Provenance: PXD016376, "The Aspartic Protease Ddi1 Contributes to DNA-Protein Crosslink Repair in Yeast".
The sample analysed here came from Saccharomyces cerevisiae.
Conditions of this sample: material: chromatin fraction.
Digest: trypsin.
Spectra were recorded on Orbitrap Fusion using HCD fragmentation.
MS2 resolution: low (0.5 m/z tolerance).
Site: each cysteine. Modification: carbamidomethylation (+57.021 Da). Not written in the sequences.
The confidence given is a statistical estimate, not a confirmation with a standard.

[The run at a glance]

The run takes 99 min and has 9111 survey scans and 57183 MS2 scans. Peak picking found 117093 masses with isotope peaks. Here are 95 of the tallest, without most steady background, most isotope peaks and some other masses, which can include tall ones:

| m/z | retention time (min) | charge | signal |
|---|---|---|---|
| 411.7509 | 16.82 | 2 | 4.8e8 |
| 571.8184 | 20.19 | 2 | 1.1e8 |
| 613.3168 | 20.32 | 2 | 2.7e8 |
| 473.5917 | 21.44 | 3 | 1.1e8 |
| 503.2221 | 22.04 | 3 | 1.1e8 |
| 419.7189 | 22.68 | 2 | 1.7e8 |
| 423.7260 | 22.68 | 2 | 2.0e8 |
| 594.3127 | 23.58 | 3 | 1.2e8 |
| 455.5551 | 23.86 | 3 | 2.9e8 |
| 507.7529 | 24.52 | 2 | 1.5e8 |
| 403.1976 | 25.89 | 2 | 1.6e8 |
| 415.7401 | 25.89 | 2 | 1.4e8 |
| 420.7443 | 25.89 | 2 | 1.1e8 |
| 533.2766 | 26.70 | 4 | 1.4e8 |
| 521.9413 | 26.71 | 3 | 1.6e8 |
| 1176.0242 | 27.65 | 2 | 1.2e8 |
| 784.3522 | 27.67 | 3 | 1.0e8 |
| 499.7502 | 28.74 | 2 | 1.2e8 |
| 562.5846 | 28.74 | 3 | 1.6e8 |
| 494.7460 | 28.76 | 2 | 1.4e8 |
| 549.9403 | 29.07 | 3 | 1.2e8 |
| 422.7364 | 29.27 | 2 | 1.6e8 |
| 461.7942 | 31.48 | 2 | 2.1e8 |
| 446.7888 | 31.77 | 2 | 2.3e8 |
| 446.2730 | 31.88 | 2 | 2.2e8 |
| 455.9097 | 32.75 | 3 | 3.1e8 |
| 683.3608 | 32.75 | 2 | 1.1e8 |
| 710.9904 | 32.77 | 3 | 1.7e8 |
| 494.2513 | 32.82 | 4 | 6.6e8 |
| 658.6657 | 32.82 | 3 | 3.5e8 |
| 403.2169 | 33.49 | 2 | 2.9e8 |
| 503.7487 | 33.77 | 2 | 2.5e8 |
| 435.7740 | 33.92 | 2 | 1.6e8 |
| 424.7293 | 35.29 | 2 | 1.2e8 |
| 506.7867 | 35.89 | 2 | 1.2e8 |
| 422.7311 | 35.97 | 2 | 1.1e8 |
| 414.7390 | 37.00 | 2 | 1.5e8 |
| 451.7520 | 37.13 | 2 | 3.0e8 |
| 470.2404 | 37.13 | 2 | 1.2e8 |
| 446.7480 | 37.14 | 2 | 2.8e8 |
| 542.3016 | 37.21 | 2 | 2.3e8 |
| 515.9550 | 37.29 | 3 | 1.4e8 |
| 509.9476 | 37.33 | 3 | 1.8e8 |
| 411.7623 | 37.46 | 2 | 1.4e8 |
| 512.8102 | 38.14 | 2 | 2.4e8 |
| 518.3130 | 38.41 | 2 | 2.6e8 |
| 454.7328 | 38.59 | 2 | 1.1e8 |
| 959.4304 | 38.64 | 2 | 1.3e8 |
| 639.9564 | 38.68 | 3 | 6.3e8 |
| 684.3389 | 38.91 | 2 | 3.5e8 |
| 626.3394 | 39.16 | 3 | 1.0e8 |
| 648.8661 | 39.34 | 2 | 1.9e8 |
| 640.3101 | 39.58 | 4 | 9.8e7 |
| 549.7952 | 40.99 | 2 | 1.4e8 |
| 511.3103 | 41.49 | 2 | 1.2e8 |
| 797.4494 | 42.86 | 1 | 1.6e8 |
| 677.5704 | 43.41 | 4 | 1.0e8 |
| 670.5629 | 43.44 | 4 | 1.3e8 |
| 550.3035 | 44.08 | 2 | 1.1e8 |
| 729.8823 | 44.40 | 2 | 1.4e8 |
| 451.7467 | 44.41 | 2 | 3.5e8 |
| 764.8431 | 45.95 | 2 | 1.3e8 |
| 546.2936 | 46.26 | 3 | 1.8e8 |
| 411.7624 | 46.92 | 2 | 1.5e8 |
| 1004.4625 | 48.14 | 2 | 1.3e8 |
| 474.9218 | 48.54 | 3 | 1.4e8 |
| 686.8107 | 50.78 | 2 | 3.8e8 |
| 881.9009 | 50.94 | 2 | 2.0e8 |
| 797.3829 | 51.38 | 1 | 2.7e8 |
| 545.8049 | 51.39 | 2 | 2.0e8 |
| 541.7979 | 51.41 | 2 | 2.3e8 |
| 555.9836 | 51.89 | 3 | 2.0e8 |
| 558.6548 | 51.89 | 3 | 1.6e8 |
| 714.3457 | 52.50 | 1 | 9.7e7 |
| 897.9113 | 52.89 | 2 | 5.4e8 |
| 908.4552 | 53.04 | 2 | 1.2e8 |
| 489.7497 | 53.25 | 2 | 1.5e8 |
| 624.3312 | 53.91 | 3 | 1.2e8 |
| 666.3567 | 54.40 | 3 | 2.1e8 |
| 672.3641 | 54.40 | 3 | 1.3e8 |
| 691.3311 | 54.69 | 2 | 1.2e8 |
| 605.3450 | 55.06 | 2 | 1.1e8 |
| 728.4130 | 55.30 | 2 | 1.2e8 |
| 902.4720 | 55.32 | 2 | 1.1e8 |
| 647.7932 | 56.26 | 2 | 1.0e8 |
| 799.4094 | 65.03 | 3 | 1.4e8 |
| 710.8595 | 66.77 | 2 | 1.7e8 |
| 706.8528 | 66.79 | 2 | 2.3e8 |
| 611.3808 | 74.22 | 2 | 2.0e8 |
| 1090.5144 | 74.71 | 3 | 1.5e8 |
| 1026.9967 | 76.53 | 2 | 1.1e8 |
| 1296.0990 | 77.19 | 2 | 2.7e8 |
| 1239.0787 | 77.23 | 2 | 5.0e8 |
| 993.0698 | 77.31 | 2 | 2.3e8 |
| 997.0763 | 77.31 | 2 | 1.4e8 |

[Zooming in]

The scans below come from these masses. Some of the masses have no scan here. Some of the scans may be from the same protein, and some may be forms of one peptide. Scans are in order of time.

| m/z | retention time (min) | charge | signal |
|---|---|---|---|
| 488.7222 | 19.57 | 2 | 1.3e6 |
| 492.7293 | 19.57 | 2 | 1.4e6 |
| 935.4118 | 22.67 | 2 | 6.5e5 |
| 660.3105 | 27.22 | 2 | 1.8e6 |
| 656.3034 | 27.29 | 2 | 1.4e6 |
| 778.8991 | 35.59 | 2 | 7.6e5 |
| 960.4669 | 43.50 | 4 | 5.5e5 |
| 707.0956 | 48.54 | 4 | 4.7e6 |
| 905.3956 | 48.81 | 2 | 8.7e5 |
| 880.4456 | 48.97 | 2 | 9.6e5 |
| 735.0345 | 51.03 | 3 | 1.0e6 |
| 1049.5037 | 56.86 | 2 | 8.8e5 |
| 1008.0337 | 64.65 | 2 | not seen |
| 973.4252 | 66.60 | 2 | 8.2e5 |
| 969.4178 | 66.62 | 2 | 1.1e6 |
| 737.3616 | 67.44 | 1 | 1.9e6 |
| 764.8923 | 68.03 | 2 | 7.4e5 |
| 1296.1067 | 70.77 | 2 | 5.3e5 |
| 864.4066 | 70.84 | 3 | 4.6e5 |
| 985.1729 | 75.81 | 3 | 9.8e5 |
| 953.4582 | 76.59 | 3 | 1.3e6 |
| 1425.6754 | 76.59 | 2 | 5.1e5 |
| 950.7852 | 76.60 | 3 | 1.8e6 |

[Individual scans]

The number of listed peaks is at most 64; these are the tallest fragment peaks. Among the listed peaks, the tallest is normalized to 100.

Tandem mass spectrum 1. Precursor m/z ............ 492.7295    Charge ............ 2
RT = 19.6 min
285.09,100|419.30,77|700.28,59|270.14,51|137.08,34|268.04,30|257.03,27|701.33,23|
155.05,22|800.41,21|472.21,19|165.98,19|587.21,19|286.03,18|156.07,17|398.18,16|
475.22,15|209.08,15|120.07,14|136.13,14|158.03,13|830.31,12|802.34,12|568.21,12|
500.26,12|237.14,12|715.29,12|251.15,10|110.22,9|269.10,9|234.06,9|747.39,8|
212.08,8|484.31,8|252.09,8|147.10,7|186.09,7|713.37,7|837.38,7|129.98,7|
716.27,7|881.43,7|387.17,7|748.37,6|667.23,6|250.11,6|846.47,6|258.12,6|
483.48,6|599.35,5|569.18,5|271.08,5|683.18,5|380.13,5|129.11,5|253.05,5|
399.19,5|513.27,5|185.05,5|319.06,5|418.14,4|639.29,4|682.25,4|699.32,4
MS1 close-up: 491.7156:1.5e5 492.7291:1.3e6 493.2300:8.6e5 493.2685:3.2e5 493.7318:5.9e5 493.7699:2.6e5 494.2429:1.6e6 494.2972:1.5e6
Peak labels: 155.05 y1; 270.14 y2; 472.21 y4; 587.21 y5; 700.28 y6; 837.38 y7; 419.30 y7^2; 285.09 b2; 398.18 b3; 513.27 b4; 715.29 b6; 830.31 b7; 137.08 y1-H2O; 682.25 y6-H2O; 683.18 y6-NH3; 380.13 b3-H2O; 257.03 a2; 802.34 a7; 399.19 b3 iso1; 701.33 y6 iso1; 716.27 b6 iso1
Hits: {"FHLDSDDK(+8.01)": 0.99}

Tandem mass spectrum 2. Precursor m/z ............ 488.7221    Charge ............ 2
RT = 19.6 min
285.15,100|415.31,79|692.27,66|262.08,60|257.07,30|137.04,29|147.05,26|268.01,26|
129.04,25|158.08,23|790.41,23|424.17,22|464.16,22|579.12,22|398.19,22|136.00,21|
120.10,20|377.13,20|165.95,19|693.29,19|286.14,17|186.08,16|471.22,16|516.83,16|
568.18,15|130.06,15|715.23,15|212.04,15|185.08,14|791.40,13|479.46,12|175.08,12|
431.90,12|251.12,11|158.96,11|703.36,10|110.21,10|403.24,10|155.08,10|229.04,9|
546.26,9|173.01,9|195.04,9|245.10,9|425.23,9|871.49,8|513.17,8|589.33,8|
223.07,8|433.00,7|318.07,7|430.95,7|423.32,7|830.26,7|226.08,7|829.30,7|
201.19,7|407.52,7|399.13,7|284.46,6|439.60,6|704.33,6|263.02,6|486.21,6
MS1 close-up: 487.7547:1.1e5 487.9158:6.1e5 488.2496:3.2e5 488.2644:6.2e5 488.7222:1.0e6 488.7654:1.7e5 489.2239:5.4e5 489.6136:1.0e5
Against scan 1, this peptide measures about 8.01 Da lighter. The peaks in common include that scan's b2, b3, b4, b6 and b7. Shifted by that mass: scan 1's y1 to 147.05, y2 to 262.08, y4 to 464.16, y5 to 579.12, y6 to 692.27.
Peak labels: 147.05 y1; 262.08 y2; 377.13 y3; 464.16 y4; 579.12 y5; 692.27 y6; 829.30 y7; 415.31 y7^2; 285.15 b2; 398.19 b3; 513.17 b4; 715.23 b6; 830.26 b7; 129.04 y1-H2O; 245.10 y2-NH3; 257.07 a2; 399.13 b3 iso1; 693.29 y6 iso1
Hits: {"FHLDSDDK": 0.99}

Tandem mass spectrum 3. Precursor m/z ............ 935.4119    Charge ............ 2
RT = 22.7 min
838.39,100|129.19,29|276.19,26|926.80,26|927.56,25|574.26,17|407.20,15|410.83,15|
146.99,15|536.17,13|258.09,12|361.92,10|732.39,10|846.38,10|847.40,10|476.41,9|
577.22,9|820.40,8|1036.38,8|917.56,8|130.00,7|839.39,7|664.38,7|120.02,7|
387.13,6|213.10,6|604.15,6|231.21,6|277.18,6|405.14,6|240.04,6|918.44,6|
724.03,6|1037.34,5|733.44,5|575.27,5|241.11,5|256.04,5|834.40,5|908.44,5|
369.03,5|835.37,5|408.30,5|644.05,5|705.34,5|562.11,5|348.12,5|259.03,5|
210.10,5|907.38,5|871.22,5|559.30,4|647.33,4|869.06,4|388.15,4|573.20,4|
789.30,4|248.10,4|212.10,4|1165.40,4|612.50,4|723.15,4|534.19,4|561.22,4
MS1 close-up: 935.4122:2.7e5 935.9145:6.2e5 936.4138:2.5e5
Peak labels: 146.99 y1; 407.20 y3; 536.17 y4; 664.38 y5; 907.38 y7; 1036.38 y8; 1165.40 y9; 405.14 b3; 476.41 b4; 577.22 b5; 705.34 b6; 834.40 b7; 732.39 b12^2; 129.19 y1-H2O; 574.26 y9-H2O^2; 387.13 b3-H2O; 559.30 b5-H2O; 248.10 a2; 258.09 b2-H2O or y2-H2O; 276.19 y2 or b2; 120.02 Imm-F; 408.30 y3 iso1; 1037.34 y8 iso1
Hits: {"KFEATQEENEQEMEK": 0.99}

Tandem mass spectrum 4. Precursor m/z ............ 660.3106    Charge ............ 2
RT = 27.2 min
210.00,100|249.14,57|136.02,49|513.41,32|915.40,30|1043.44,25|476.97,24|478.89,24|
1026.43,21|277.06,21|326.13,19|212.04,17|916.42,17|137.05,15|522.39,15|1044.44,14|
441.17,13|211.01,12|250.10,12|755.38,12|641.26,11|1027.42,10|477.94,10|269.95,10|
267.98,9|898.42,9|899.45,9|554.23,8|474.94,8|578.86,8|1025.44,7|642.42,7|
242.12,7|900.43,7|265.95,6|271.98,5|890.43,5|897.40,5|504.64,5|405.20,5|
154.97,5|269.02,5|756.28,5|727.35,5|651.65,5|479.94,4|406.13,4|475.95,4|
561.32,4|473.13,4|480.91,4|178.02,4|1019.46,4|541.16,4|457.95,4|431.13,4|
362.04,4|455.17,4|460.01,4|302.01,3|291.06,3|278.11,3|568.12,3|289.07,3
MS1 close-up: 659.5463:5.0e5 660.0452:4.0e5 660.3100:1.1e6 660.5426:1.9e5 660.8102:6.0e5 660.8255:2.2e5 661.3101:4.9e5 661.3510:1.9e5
Peak labels: 154.97 y1; 326.13 y3; 441.17 y4; 554.23 y5; 641.26 y6; 755.38 y7; 915.40 y8; 1043.44 y9; 522.39 y9^2; 578.86 y10^2; 277.06 b2; 405.20 b3; 897.40 y8-H2O; 898.42 y8-NH3; 1025.44 y9-H2O; 1026.43 y9-NH3; 513.41 y9-H2O^2; 249.14 a2; 756.28 y7 iso1; 916.42 y8 iso1; 1027.42 y9-NH3 iso1; 1044.44 y9 iso1
Hits: {"YLQCNSLDGNK(+8.01)": 0.99}

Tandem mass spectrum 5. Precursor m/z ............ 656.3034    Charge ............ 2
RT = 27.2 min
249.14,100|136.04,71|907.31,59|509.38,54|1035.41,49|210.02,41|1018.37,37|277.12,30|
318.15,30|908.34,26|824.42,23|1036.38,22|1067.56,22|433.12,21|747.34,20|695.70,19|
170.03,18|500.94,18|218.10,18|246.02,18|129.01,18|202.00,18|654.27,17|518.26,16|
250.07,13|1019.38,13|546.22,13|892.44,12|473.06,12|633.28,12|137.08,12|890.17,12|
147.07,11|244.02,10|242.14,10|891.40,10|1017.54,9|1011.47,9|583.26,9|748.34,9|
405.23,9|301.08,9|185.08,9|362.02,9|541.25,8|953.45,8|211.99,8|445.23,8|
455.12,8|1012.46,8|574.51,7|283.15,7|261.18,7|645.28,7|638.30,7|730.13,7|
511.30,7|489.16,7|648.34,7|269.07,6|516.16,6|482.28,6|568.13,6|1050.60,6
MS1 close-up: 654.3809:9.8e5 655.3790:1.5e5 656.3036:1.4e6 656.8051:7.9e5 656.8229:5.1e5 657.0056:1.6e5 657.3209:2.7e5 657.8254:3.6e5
Against scan 4, the neutral mass is about 8.01 Da lighter. The peaks in common include that scan's b2 and b3. Shifted by that mass: that scan's y1 to 147.07, y3 to 318.15, y4 to 433.12, y5 to 546.22, y6 to 633.28.
Peak labels: 147.07 y1; 261.18 y2; 318.15 y3; 433.12 y4; 546.22 y5; 633.28 y6; 747.34 y7; 907.31 y8; 1035.41 y9; 518.26 y9^2; 277.12 b2; 405.23 b3; 129.01 y1-H2O; 244.02 y2-NH3; 301.08 y3-NH3; 445.23 y8-H2O^2; 1018.37 y9-NH3; 509.38 y9-H2O^2; 249.14 a2; 748.34 y7 iso1; 908.34 y8 iso1; 1019.38 y9-NH3 iso1; 1036.38 y9 iso1
Hits: {"YLQCNSLDGNK": 0.99}

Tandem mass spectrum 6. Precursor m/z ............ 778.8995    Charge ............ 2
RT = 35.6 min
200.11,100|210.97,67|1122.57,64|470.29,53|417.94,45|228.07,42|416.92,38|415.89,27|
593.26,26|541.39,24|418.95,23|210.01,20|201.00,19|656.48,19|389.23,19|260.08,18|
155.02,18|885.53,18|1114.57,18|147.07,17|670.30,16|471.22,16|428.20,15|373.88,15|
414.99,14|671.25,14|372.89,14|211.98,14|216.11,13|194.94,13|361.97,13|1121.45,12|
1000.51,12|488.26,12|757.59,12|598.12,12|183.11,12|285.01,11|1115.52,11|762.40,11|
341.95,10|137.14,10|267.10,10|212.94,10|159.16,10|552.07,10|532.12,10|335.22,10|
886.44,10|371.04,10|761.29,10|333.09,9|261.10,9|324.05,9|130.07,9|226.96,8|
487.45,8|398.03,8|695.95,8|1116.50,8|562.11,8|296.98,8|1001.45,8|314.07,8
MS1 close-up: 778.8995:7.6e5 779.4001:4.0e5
Peak labels: 147.07 y1; 260.08 y2; 470.29 y4; 541.39 y5; 670.30 y6; 885.53 y8; 1000.51 y9; 1114.57 y10; 228.07 b2; 130.07 y1-NH3; 210.01 b2-H2O; 210.97 b2-NH3; 324.05 b3-H2O; 200.11 a2; 314.07 a3; 471.22 y4 iso1; 886.44 y8 iso1; 1001.45 y9 iso1; 1115.52 y10 iso1
Hits: {"NINTNDSQEAPILK": 0.99}

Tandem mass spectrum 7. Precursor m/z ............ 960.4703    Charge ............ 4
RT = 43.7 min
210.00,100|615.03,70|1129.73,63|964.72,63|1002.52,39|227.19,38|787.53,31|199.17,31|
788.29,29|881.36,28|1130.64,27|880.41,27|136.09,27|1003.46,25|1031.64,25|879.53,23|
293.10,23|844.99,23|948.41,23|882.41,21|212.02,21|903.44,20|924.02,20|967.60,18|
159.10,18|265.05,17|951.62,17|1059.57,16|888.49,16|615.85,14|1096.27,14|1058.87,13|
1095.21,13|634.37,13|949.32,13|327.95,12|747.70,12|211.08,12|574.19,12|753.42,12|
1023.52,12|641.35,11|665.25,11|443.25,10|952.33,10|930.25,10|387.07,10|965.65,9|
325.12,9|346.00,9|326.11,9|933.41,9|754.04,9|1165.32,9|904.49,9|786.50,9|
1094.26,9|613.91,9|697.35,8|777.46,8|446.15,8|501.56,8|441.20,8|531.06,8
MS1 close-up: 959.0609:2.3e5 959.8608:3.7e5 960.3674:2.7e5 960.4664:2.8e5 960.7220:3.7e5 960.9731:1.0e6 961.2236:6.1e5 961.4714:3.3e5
Peak labels: 952.33 y9; 697.35 y13^2; 844.99 y16^2; 924.02 y18^2; 967.60 y19^2; 1031.64 y20^2; 1129.73 y22^2; 964.72 y28^3; 159.10 b2; 387.07 b4; 665.25 b6; 948.41 b9; 1165.32 y23^2 or b23-H2O^2; 136.09 Imm-Y; 949.32 b9 iso1
Hits: {"ASLDYDPSVPNTSYAPVQSASPVVKPTDNTSSSSNKK": 0.90}

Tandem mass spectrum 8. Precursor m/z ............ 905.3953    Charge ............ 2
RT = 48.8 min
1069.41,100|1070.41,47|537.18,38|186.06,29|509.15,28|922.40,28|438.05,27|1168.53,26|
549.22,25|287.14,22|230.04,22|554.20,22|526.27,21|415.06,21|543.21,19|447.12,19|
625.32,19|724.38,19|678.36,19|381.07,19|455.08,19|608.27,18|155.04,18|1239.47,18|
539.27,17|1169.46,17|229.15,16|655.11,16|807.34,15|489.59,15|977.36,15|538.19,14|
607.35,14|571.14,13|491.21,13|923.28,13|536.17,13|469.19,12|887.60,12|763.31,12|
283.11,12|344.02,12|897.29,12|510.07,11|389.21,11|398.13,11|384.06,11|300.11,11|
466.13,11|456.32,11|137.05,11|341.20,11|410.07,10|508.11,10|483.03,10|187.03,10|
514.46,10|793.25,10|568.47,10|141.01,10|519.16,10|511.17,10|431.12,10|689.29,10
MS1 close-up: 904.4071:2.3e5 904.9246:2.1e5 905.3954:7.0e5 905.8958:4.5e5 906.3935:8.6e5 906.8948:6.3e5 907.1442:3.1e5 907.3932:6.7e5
Peak labels: 155.04 y1; 389.21 y3; 549.22 y4; 678.36 y5; 807.34 y6; 922.40 y7; 1069.41 y8; 1168.53 y9; 1239.47 y10; 186.06 b2; 300.11 b3; 415.06 b4; 571.14 b6; 137.05 y1-H2O; 283.11 b3-NH3; 398.13 b4-NH3; 455.08 b5-NH3; 554.20 b6-NH3; 625.32 b7-NH3; 724.38 b8-NH3; 543.21 a6; 923.28 y7 iso1; 1070.41 y8 iso1; 1169.46 y9 iso1
Hits: {"ANNDGVAVFDEECSFK(+8.01)": 0.99}

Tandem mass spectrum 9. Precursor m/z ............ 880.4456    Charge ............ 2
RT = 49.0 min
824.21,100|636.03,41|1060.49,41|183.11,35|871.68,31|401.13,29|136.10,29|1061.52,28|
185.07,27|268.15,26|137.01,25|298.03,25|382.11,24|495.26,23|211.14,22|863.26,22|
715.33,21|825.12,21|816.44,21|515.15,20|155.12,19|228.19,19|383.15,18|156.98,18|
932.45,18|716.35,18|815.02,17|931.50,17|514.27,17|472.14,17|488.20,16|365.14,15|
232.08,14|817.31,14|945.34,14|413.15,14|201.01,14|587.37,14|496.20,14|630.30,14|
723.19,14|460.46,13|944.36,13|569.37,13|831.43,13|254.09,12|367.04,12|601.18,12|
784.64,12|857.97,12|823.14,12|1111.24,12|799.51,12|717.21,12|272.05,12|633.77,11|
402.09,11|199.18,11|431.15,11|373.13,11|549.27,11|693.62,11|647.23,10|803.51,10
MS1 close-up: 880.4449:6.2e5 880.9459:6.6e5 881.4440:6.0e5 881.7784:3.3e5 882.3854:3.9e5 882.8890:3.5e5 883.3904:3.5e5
Peak labels: 155.12 y1; 268.15 y2; 382.11 y3; 495.26 y4; 715.33 y6; 816.44 y7; 931.50 y8; 1060.49 y9; 824.21 y15^2; 211.14 b2; 298.03 b3; 514.27 b5; 601.18 b6; 944.36 b9; 365.14 y3-NH3; 367.04 b4-H2O; 183.11 a2; 871.68 parent-H2O^2; 136.10 Imm-Y; 1061.52 y9 iso1
Hits: {"LPSSESVEDTGYLNIK(+8.01)": 0.99}

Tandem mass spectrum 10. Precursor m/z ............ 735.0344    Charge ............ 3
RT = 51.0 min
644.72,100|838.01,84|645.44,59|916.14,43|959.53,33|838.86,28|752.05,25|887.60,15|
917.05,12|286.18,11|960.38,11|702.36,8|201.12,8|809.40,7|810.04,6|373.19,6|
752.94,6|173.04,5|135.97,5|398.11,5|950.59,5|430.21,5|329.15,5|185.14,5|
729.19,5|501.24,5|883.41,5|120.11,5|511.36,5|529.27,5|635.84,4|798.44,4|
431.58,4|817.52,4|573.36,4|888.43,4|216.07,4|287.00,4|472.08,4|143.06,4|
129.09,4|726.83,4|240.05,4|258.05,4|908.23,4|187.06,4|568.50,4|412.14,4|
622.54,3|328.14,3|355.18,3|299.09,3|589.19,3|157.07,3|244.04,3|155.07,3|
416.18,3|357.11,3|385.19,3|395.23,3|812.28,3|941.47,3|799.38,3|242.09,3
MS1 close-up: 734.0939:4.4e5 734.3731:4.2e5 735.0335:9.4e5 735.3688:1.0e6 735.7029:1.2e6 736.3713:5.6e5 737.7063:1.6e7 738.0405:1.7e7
Peak labels: 185.14 y1; 644.72 y10^2; 702.36 y11^2; 752.05 y12^2; 809.40 y13^2; 838.01 y14^2; 887.60 y15^2; 916.14 y16^2; 959.53 y17^2; 173.04 b2; 286.18 b3; 373.19 b4; 430.21 b5; 529.27 b6; 155.07 b2-H2O; 355.18 b4-H2O
Hits: {"GDLSGVGDVDPYYTVSLNR(+10.01)R(+10.01)": 0.99}

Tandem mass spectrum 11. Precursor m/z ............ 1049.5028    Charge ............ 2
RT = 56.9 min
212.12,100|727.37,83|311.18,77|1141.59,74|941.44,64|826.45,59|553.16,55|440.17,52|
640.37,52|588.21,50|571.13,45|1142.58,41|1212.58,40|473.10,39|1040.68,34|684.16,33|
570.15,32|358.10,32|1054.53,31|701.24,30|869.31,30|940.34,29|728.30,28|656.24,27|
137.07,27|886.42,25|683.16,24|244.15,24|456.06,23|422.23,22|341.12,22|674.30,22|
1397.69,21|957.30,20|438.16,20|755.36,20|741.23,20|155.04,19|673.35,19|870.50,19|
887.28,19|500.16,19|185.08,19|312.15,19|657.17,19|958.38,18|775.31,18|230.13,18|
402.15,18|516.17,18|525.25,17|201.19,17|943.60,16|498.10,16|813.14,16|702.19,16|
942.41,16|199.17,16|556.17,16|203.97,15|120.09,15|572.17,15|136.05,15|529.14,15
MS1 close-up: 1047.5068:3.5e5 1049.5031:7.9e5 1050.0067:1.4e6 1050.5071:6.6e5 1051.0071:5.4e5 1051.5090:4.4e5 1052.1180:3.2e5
Peak labels: 155.04 y1; 212.12 y2; 311.18 y3; 440.17 y4; 553.16 y5; 640.37 y6; 727.37 y7; 826.45 y8; 941.44 y9; 1054.53 y10; 1141.59 y11; 1212.58 y12; 1397.69 y14; 244.15 b3; 358.10 b4; 473.10 b5; 588.21 b6; 701.24 b7; 886.42 b9; 957.30 b10; 137.07 y1-H2O; 422.23 y4-H2O; 341.12 b4-NH3; 456.06 b5-NH3; 570.15 b6-H2O; 571.13 b6-NH3; 683.16 b7-H2O; 684.16 b7-NH3; 741.23 b8-NH3; 869.31 b9-NH3; 940.34 b10-NH3; 1040.68 parent-H2O^2; 572.17 b6-NH3 iso1; 702.19 b7 iso1; 728.30 y7 iso1; 870.50 b9-NH3 iso1; 942.41 y9 iso1; 1142.58 y11 iso1
Hits: {"AGDNDDLGQASLDVSSLEVGK(+8.01)": 0.99}

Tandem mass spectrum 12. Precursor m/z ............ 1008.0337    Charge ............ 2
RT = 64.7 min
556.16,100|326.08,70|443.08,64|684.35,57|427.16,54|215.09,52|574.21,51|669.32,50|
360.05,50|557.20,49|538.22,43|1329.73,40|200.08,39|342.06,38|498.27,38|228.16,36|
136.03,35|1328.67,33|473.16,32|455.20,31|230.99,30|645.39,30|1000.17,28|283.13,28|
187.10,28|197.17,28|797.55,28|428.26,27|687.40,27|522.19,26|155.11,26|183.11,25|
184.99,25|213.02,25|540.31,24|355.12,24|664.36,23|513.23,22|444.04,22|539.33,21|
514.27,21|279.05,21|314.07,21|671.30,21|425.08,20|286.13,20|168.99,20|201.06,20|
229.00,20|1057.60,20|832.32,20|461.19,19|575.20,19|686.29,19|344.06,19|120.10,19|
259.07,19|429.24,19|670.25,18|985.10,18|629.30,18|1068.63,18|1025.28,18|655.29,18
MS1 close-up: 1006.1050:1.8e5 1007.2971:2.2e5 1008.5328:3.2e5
Peak labels: 155.11 y1; 427.16 y4; 498.27 y5; 684.35 y6; 1068.63 y10; 1328.67 y12; 215.09 b2; 344.06 b3; 473.16 b4; 574.21 b5; 687.40 b6; 197.17 b2-H2O; 455.20 b4-H2O; 556.16 b5-H2O; 669.32 b6-H2O; 187.10 a2; 326.08 y3 or b3-H2O; 136.03 Imm-Y; 557.20 b5-H2O iso1; 575.20 b5 iso1; 670.25 b6-H2O iso1
Hits: {"ITEETIPYGTLIWATGNK(+8.01)": 0.99}

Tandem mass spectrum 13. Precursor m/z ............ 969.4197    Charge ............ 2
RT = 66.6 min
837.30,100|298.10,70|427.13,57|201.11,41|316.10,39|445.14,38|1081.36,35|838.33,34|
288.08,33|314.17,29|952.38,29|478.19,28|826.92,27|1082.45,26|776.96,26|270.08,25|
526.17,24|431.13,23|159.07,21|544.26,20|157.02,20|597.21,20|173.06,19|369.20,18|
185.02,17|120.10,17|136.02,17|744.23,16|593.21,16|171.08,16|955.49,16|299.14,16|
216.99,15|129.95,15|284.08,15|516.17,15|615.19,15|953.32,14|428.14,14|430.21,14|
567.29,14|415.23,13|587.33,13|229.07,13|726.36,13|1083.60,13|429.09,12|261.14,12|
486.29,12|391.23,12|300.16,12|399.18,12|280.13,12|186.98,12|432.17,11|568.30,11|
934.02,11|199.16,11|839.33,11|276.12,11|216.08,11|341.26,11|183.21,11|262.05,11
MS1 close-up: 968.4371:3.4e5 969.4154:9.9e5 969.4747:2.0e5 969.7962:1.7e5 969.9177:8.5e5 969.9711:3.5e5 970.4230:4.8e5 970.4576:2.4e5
Peak labels: 276.12 y2; 391.23 y3; 478.19 y4; 593.21 y5; 837.30 y7; 952.38 y8; 1081.36 y9; 316.10 b2; 445.14 b3; 544.26 b4; 615.19 b5; 744.23 b6; 298.10 b2-H2O; 427.13 b3-H2O; 526.17 b4-H2O; 597.21 b5-H2O; 726.36 b6-H2O; 288.08 a2; 516.17 a4; 587.33 a5; 120.10 Imm-F; 159.07 Imm-W; 428.14 b3-H2O iso1; 838.33 y7 iso1; 953.32 y8 iso1; 1082.45 y9 iso1
Hits: {"EWEVAEIEDPFDSDEK": 0.99}

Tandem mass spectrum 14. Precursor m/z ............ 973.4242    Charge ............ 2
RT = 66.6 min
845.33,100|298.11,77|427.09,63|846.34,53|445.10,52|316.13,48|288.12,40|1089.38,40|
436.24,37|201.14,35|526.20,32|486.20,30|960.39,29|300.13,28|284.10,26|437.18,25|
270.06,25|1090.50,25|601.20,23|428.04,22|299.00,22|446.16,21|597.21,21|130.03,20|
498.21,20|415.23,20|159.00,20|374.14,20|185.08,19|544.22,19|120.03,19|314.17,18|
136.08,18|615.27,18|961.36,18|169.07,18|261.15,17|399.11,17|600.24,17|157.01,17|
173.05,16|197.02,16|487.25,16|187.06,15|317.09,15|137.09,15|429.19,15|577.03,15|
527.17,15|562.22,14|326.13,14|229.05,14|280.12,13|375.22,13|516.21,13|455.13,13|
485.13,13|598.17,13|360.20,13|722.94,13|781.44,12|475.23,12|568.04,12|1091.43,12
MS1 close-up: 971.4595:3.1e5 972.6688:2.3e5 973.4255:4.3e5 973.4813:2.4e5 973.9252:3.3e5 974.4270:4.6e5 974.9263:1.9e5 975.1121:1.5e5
Relative to scan 13, the neutral mass is about 8.01 Da heavier. Shared peaks include that scan's b2, b3, b4 and b5. Shifted by that mass: that scan's y2 to 284.10, y3 to 399.11, y4 to 486.20, y5 to 601.20, y7 to 845.33.
Peak labels: 284.10 y2; 399.11 y3; 486.20 y4; 601.20 y5; 845.33 y7; 960.39 y8; 1089.38 y9; 316.13 b2; 445.10 b3; 544.22 b4; 615.27 b5; 298.11 b2-H2O; 427.09 b3-H2O; 526.20 b4-H2O; 597.21 b5-H2O; 288.12 a2; 516.21 a4; 120.03 Imm-F; 159.00 Imm-W; 428.04 b3-H2O iso1; 446.16 b3 iso1; 527.17 b4-H2O iso1; 846.34 y7 iso1; 961.36 y8 iso1; 1090.50 y9 iso1
Hits: {"EWEVAEIEDPFDSDEK(+8.01)": 0.99}

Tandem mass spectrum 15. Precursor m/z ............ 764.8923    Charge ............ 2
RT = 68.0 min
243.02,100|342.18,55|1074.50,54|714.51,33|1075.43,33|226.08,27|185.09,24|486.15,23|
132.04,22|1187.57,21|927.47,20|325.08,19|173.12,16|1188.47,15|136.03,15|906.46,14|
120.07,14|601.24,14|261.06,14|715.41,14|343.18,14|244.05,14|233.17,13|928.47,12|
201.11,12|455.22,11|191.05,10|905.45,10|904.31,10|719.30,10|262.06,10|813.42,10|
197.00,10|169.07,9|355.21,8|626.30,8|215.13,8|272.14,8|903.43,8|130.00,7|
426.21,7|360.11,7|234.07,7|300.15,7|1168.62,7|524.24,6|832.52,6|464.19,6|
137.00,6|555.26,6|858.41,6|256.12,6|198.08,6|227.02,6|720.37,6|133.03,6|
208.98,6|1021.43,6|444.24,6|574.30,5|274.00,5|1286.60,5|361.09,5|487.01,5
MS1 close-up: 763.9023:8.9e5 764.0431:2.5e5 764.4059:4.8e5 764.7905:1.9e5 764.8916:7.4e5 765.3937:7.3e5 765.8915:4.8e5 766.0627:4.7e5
Peak labels: 185.09 y1; 300.15 y2; 486.15 y3; 601.24 y4; 714.51 y5; 813.42 y6; 927.47 y7; 464.19 y7^2; 1074.50 y8; 1187.57 y9; 1286.60 y10; 243.02 b2; 342.18 b3; 455.22 b4; 226.08 b2-NH3; 325.08 b3-NH3; 215.13 a2; 574.30 a5; 120.07 Imm-F; 487.01 y3 iso1; 715.41 y5 iso1; 1075.43 y8 iso1; 1188.47 y9 iso1
Hits: {"NQVIFNVLDWDR(+10.01)": 0.99}

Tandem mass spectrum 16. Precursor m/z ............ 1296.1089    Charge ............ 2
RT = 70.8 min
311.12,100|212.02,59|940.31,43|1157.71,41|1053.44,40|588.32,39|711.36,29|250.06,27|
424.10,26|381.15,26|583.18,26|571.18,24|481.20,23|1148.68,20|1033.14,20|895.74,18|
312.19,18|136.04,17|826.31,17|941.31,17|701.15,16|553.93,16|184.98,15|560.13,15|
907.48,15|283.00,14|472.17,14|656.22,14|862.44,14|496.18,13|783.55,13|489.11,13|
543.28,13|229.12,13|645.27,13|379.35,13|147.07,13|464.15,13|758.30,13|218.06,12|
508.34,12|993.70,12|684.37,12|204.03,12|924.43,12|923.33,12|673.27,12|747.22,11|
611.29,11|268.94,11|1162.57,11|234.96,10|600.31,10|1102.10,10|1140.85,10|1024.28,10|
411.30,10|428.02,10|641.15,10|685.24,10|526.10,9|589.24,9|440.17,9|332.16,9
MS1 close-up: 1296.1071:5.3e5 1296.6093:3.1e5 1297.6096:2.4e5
Peak labels: 147.07 y1; 218.06 y2; 381.15 y3; 496.18 y4; 583.18 y5; 711.36 y6; 826.31 y7; 940.31 y8; 1053.44 y9; 1157.71 y21^2; 489.11 b4; 588.32 b5; 758.30 b7; 923.33 y8-NH3; 472.17 b4-NH3; 571.18 b5-NH3; 684.37 b6-NH3; 250.06 a2; 673.27 a6; 136.04 Imm-Y; 589.24 b5 iso1; 941.31 y8 iso1
Hits: {"NYPNVLGFFSGNEVINDQSDYAK": 0.99}

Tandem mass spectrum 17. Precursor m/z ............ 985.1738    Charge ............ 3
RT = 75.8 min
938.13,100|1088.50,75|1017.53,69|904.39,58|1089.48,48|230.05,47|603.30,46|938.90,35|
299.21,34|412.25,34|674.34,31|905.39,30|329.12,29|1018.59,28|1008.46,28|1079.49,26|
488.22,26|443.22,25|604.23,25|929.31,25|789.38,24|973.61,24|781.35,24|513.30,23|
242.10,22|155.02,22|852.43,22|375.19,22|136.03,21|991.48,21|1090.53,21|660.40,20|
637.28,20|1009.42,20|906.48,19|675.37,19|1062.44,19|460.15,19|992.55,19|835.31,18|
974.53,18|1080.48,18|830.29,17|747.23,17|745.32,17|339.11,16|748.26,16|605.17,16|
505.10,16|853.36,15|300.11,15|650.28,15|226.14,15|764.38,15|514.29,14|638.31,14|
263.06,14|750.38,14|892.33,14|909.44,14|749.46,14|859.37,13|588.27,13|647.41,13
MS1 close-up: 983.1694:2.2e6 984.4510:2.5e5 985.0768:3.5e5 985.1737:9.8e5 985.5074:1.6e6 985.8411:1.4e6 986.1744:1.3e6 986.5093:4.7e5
Peak labels: 155.02 y1; 242.10 y2; 299.21 y3; 412.25 y4; 513.30 y5; 660.40 y6; 789.38 y7; 904.39 y8; 1017.53 y9; 1088.50 y10; 938.13 y18^2; 973.61 y19^2; 230.05 b2; 329.12 b3; 443.22 b4; 781.35 b7; 852.43 b8; 909.44 b9; 1008.46 b10; 1079.49 b11; 650.28 b6-H2O; 991.48 b10-NH3; 136.03 Imm-Y; 853.36 b8 iso1; 905.39 y8 iso1; 1009.42 b10 iso1; 1018.59 y9 iso1; 1080.48 b11 iso1; 1089.48 y10 iso1
Hits: {"DNVNPQLAGVAPGYGIDALAIDEFTLGSK(+8.01)": 0.99}

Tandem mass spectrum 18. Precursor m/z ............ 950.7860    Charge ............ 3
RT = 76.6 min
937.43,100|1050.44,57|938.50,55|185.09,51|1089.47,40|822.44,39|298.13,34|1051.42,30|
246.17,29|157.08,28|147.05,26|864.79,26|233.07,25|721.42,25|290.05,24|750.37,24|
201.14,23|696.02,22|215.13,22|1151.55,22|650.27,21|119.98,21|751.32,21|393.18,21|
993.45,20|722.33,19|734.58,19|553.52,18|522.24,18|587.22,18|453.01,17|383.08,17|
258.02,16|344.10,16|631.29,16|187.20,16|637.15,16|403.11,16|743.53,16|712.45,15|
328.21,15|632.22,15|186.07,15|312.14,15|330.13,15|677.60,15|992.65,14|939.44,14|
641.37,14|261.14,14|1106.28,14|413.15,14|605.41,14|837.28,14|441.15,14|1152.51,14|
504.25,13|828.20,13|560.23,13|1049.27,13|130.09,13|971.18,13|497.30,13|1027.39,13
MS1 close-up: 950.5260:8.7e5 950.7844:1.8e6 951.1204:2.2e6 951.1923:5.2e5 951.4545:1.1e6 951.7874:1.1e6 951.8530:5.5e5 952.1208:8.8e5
Peak labels: 147.05 y1; 246.17 y2; 393.18 y3; 522.24 y4; 650.27 y5; 721.42 y6; 822.44 y7; 937.43 y8; 1050.44 y9; 1151.55 y10; 185.09 b2; 298.13 b3; 587.22 b5; 750.37 b6; 837.28 b7; 734.58 b13^2; 130.09 y1-NH3; 504.25 y4-H2O; 993.45 b9-H2O; 157.08 a2; 119.98 Imm-F; 938.50 y8 iso1; 1051.42 y9 iso1; 1152.51 y10 iso1
Hits: {"ALICEYSSSLDDIMTTLDTAQEFVK": 0.99}

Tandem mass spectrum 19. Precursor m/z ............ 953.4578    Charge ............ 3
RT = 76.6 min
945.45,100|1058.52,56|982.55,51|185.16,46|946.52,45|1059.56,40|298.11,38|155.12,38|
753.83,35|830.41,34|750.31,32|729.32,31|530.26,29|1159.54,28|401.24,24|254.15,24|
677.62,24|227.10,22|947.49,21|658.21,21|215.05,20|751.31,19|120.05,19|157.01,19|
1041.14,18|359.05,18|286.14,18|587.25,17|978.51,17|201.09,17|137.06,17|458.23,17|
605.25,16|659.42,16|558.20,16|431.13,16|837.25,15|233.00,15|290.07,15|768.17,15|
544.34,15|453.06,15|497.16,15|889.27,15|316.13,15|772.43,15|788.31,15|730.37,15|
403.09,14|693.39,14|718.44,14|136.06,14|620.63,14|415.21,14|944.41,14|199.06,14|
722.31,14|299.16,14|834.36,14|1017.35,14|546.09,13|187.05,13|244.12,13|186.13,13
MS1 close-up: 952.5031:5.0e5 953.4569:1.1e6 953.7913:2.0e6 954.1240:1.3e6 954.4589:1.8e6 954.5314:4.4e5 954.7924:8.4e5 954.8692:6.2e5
Compared with scan 18, the neutral mass is about 8.02 Da heavier. The peaks in common include that scan's b2, b3, b5, b6 and b7. Moved by the same mass: that scan's y1 to 155.12, y2 to 254.15, y3 to 401.24, y4 to 530.26, y5 to 658.21.
Peak labels: 155.12 y1; 254.15 y2; 401.24 y3; 201.09 y3^2; 530.26 y4; 658.21 y5; 729.32 y6; 830.41 y7; 945.45 y8; 1058.52 y9; 1159.54 y10; 185.16 b2; 298.11 b3; 458.23 b4; 587.25 b5; 750.31 b6; 837.25 b7; 137.06 y1-H2O; 157.01 a2; 722.31 a6; 120.05 Imm-F; 136.06 Imm-Y; 730.37 y6 iso1; 751.31 b6 iso1; 946.52 y8 iso1; 1059.56 y9 iso1
Hits: {"ALICEYSSSLDDIMTTLDTAQEFVK(+8.01)": 0.99}

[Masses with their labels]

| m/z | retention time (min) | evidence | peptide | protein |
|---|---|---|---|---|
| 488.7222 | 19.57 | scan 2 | FHLDSDDK | TCB3 |
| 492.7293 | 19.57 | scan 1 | FHLDSDDK(+8.01) | TCB3 |
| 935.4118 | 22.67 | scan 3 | KFEATQEENEQEMEK | TCB3 |
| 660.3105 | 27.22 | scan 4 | YLQCNSLDGNK(+8.01) | GAS3 |
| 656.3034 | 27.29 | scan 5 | YLQCNSLDGNK | GAS3 |
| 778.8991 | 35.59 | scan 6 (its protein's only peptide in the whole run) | NINTNDSQEAPILK | MET4 (rests on one peptide) |
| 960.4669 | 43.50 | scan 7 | ASLDYDPSVPNTSYAPVQSASPVVKPTDNTSSSSNKK | TCB3 |
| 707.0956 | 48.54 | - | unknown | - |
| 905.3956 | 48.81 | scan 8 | ANNDGVAVFDEECSFK(+8.01) | TCB3 |
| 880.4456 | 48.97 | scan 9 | LPSSESVEDTGYLNIK(+8.01) | TCB3 |
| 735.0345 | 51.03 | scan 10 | GDLSGVGDVDPYYTVSLNR(+10.01)R(+10.01) | TCB3 |
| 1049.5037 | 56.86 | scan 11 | AGDNDDLGQASLDVSSLEVGK(+8.01) | TCB3 |
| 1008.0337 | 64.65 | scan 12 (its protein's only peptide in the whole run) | ITEETIPYGTLIWATGNK(+8.01) | NDI1 (rests on one peptide) |
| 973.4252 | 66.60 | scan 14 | EWEVAEIEDPFDSDEK(+8.01) | TCB3 |
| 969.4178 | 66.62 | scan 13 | EWEVAEIEDPFDSDEK | TCB3 |
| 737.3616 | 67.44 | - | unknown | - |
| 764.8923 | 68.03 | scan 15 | NQVIFNVLDWDR(+10.01) | TCB3 |
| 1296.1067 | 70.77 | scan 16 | NYPNVLGFFSGNEVINDQSDYAK | GAS3 |
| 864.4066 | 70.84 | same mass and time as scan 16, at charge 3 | NYPNVLGFFSGNEVINDQSDYAK | GAS3 |
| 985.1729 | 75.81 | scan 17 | DNVNPQLAGVAPGYGIDALAIDEFTLGSK(+8.01) | TCB3 |
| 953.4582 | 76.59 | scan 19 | ALICEYSSSLDDIMTTLDTAQEFVK(+8.01) | TCB3 |
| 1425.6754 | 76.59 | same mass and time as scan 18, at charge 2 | ALICEYSSSLDDIMTTLDTAQEFVK | TCB3 |
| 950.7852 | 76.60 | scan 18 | ALICEYSSSLDDIMTTLDTAQEFVK | TCB3 |

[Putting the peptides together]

- Scans 1, 2, 3, 7, 8, 9, 10, 11, 13, 14, 15, 17, 18 and 19: 11 peptides of Tricalbin-3 (TCB3, Q03640). These scans cover residues 162-169, 300-328, 741-765, 811-830, 957-971, 975-990, 1124-1139, 1196-1228, 1353-1389 and 1454-1469 of its 1545 residues.
- Scans 4, 5 and 16: 2 peptides of Probable 1,3-beta-glucanosyltransferase GAS3 (GAS3, Q03655). These scans cover residues 157-179 and 223-233 of its 524 residues.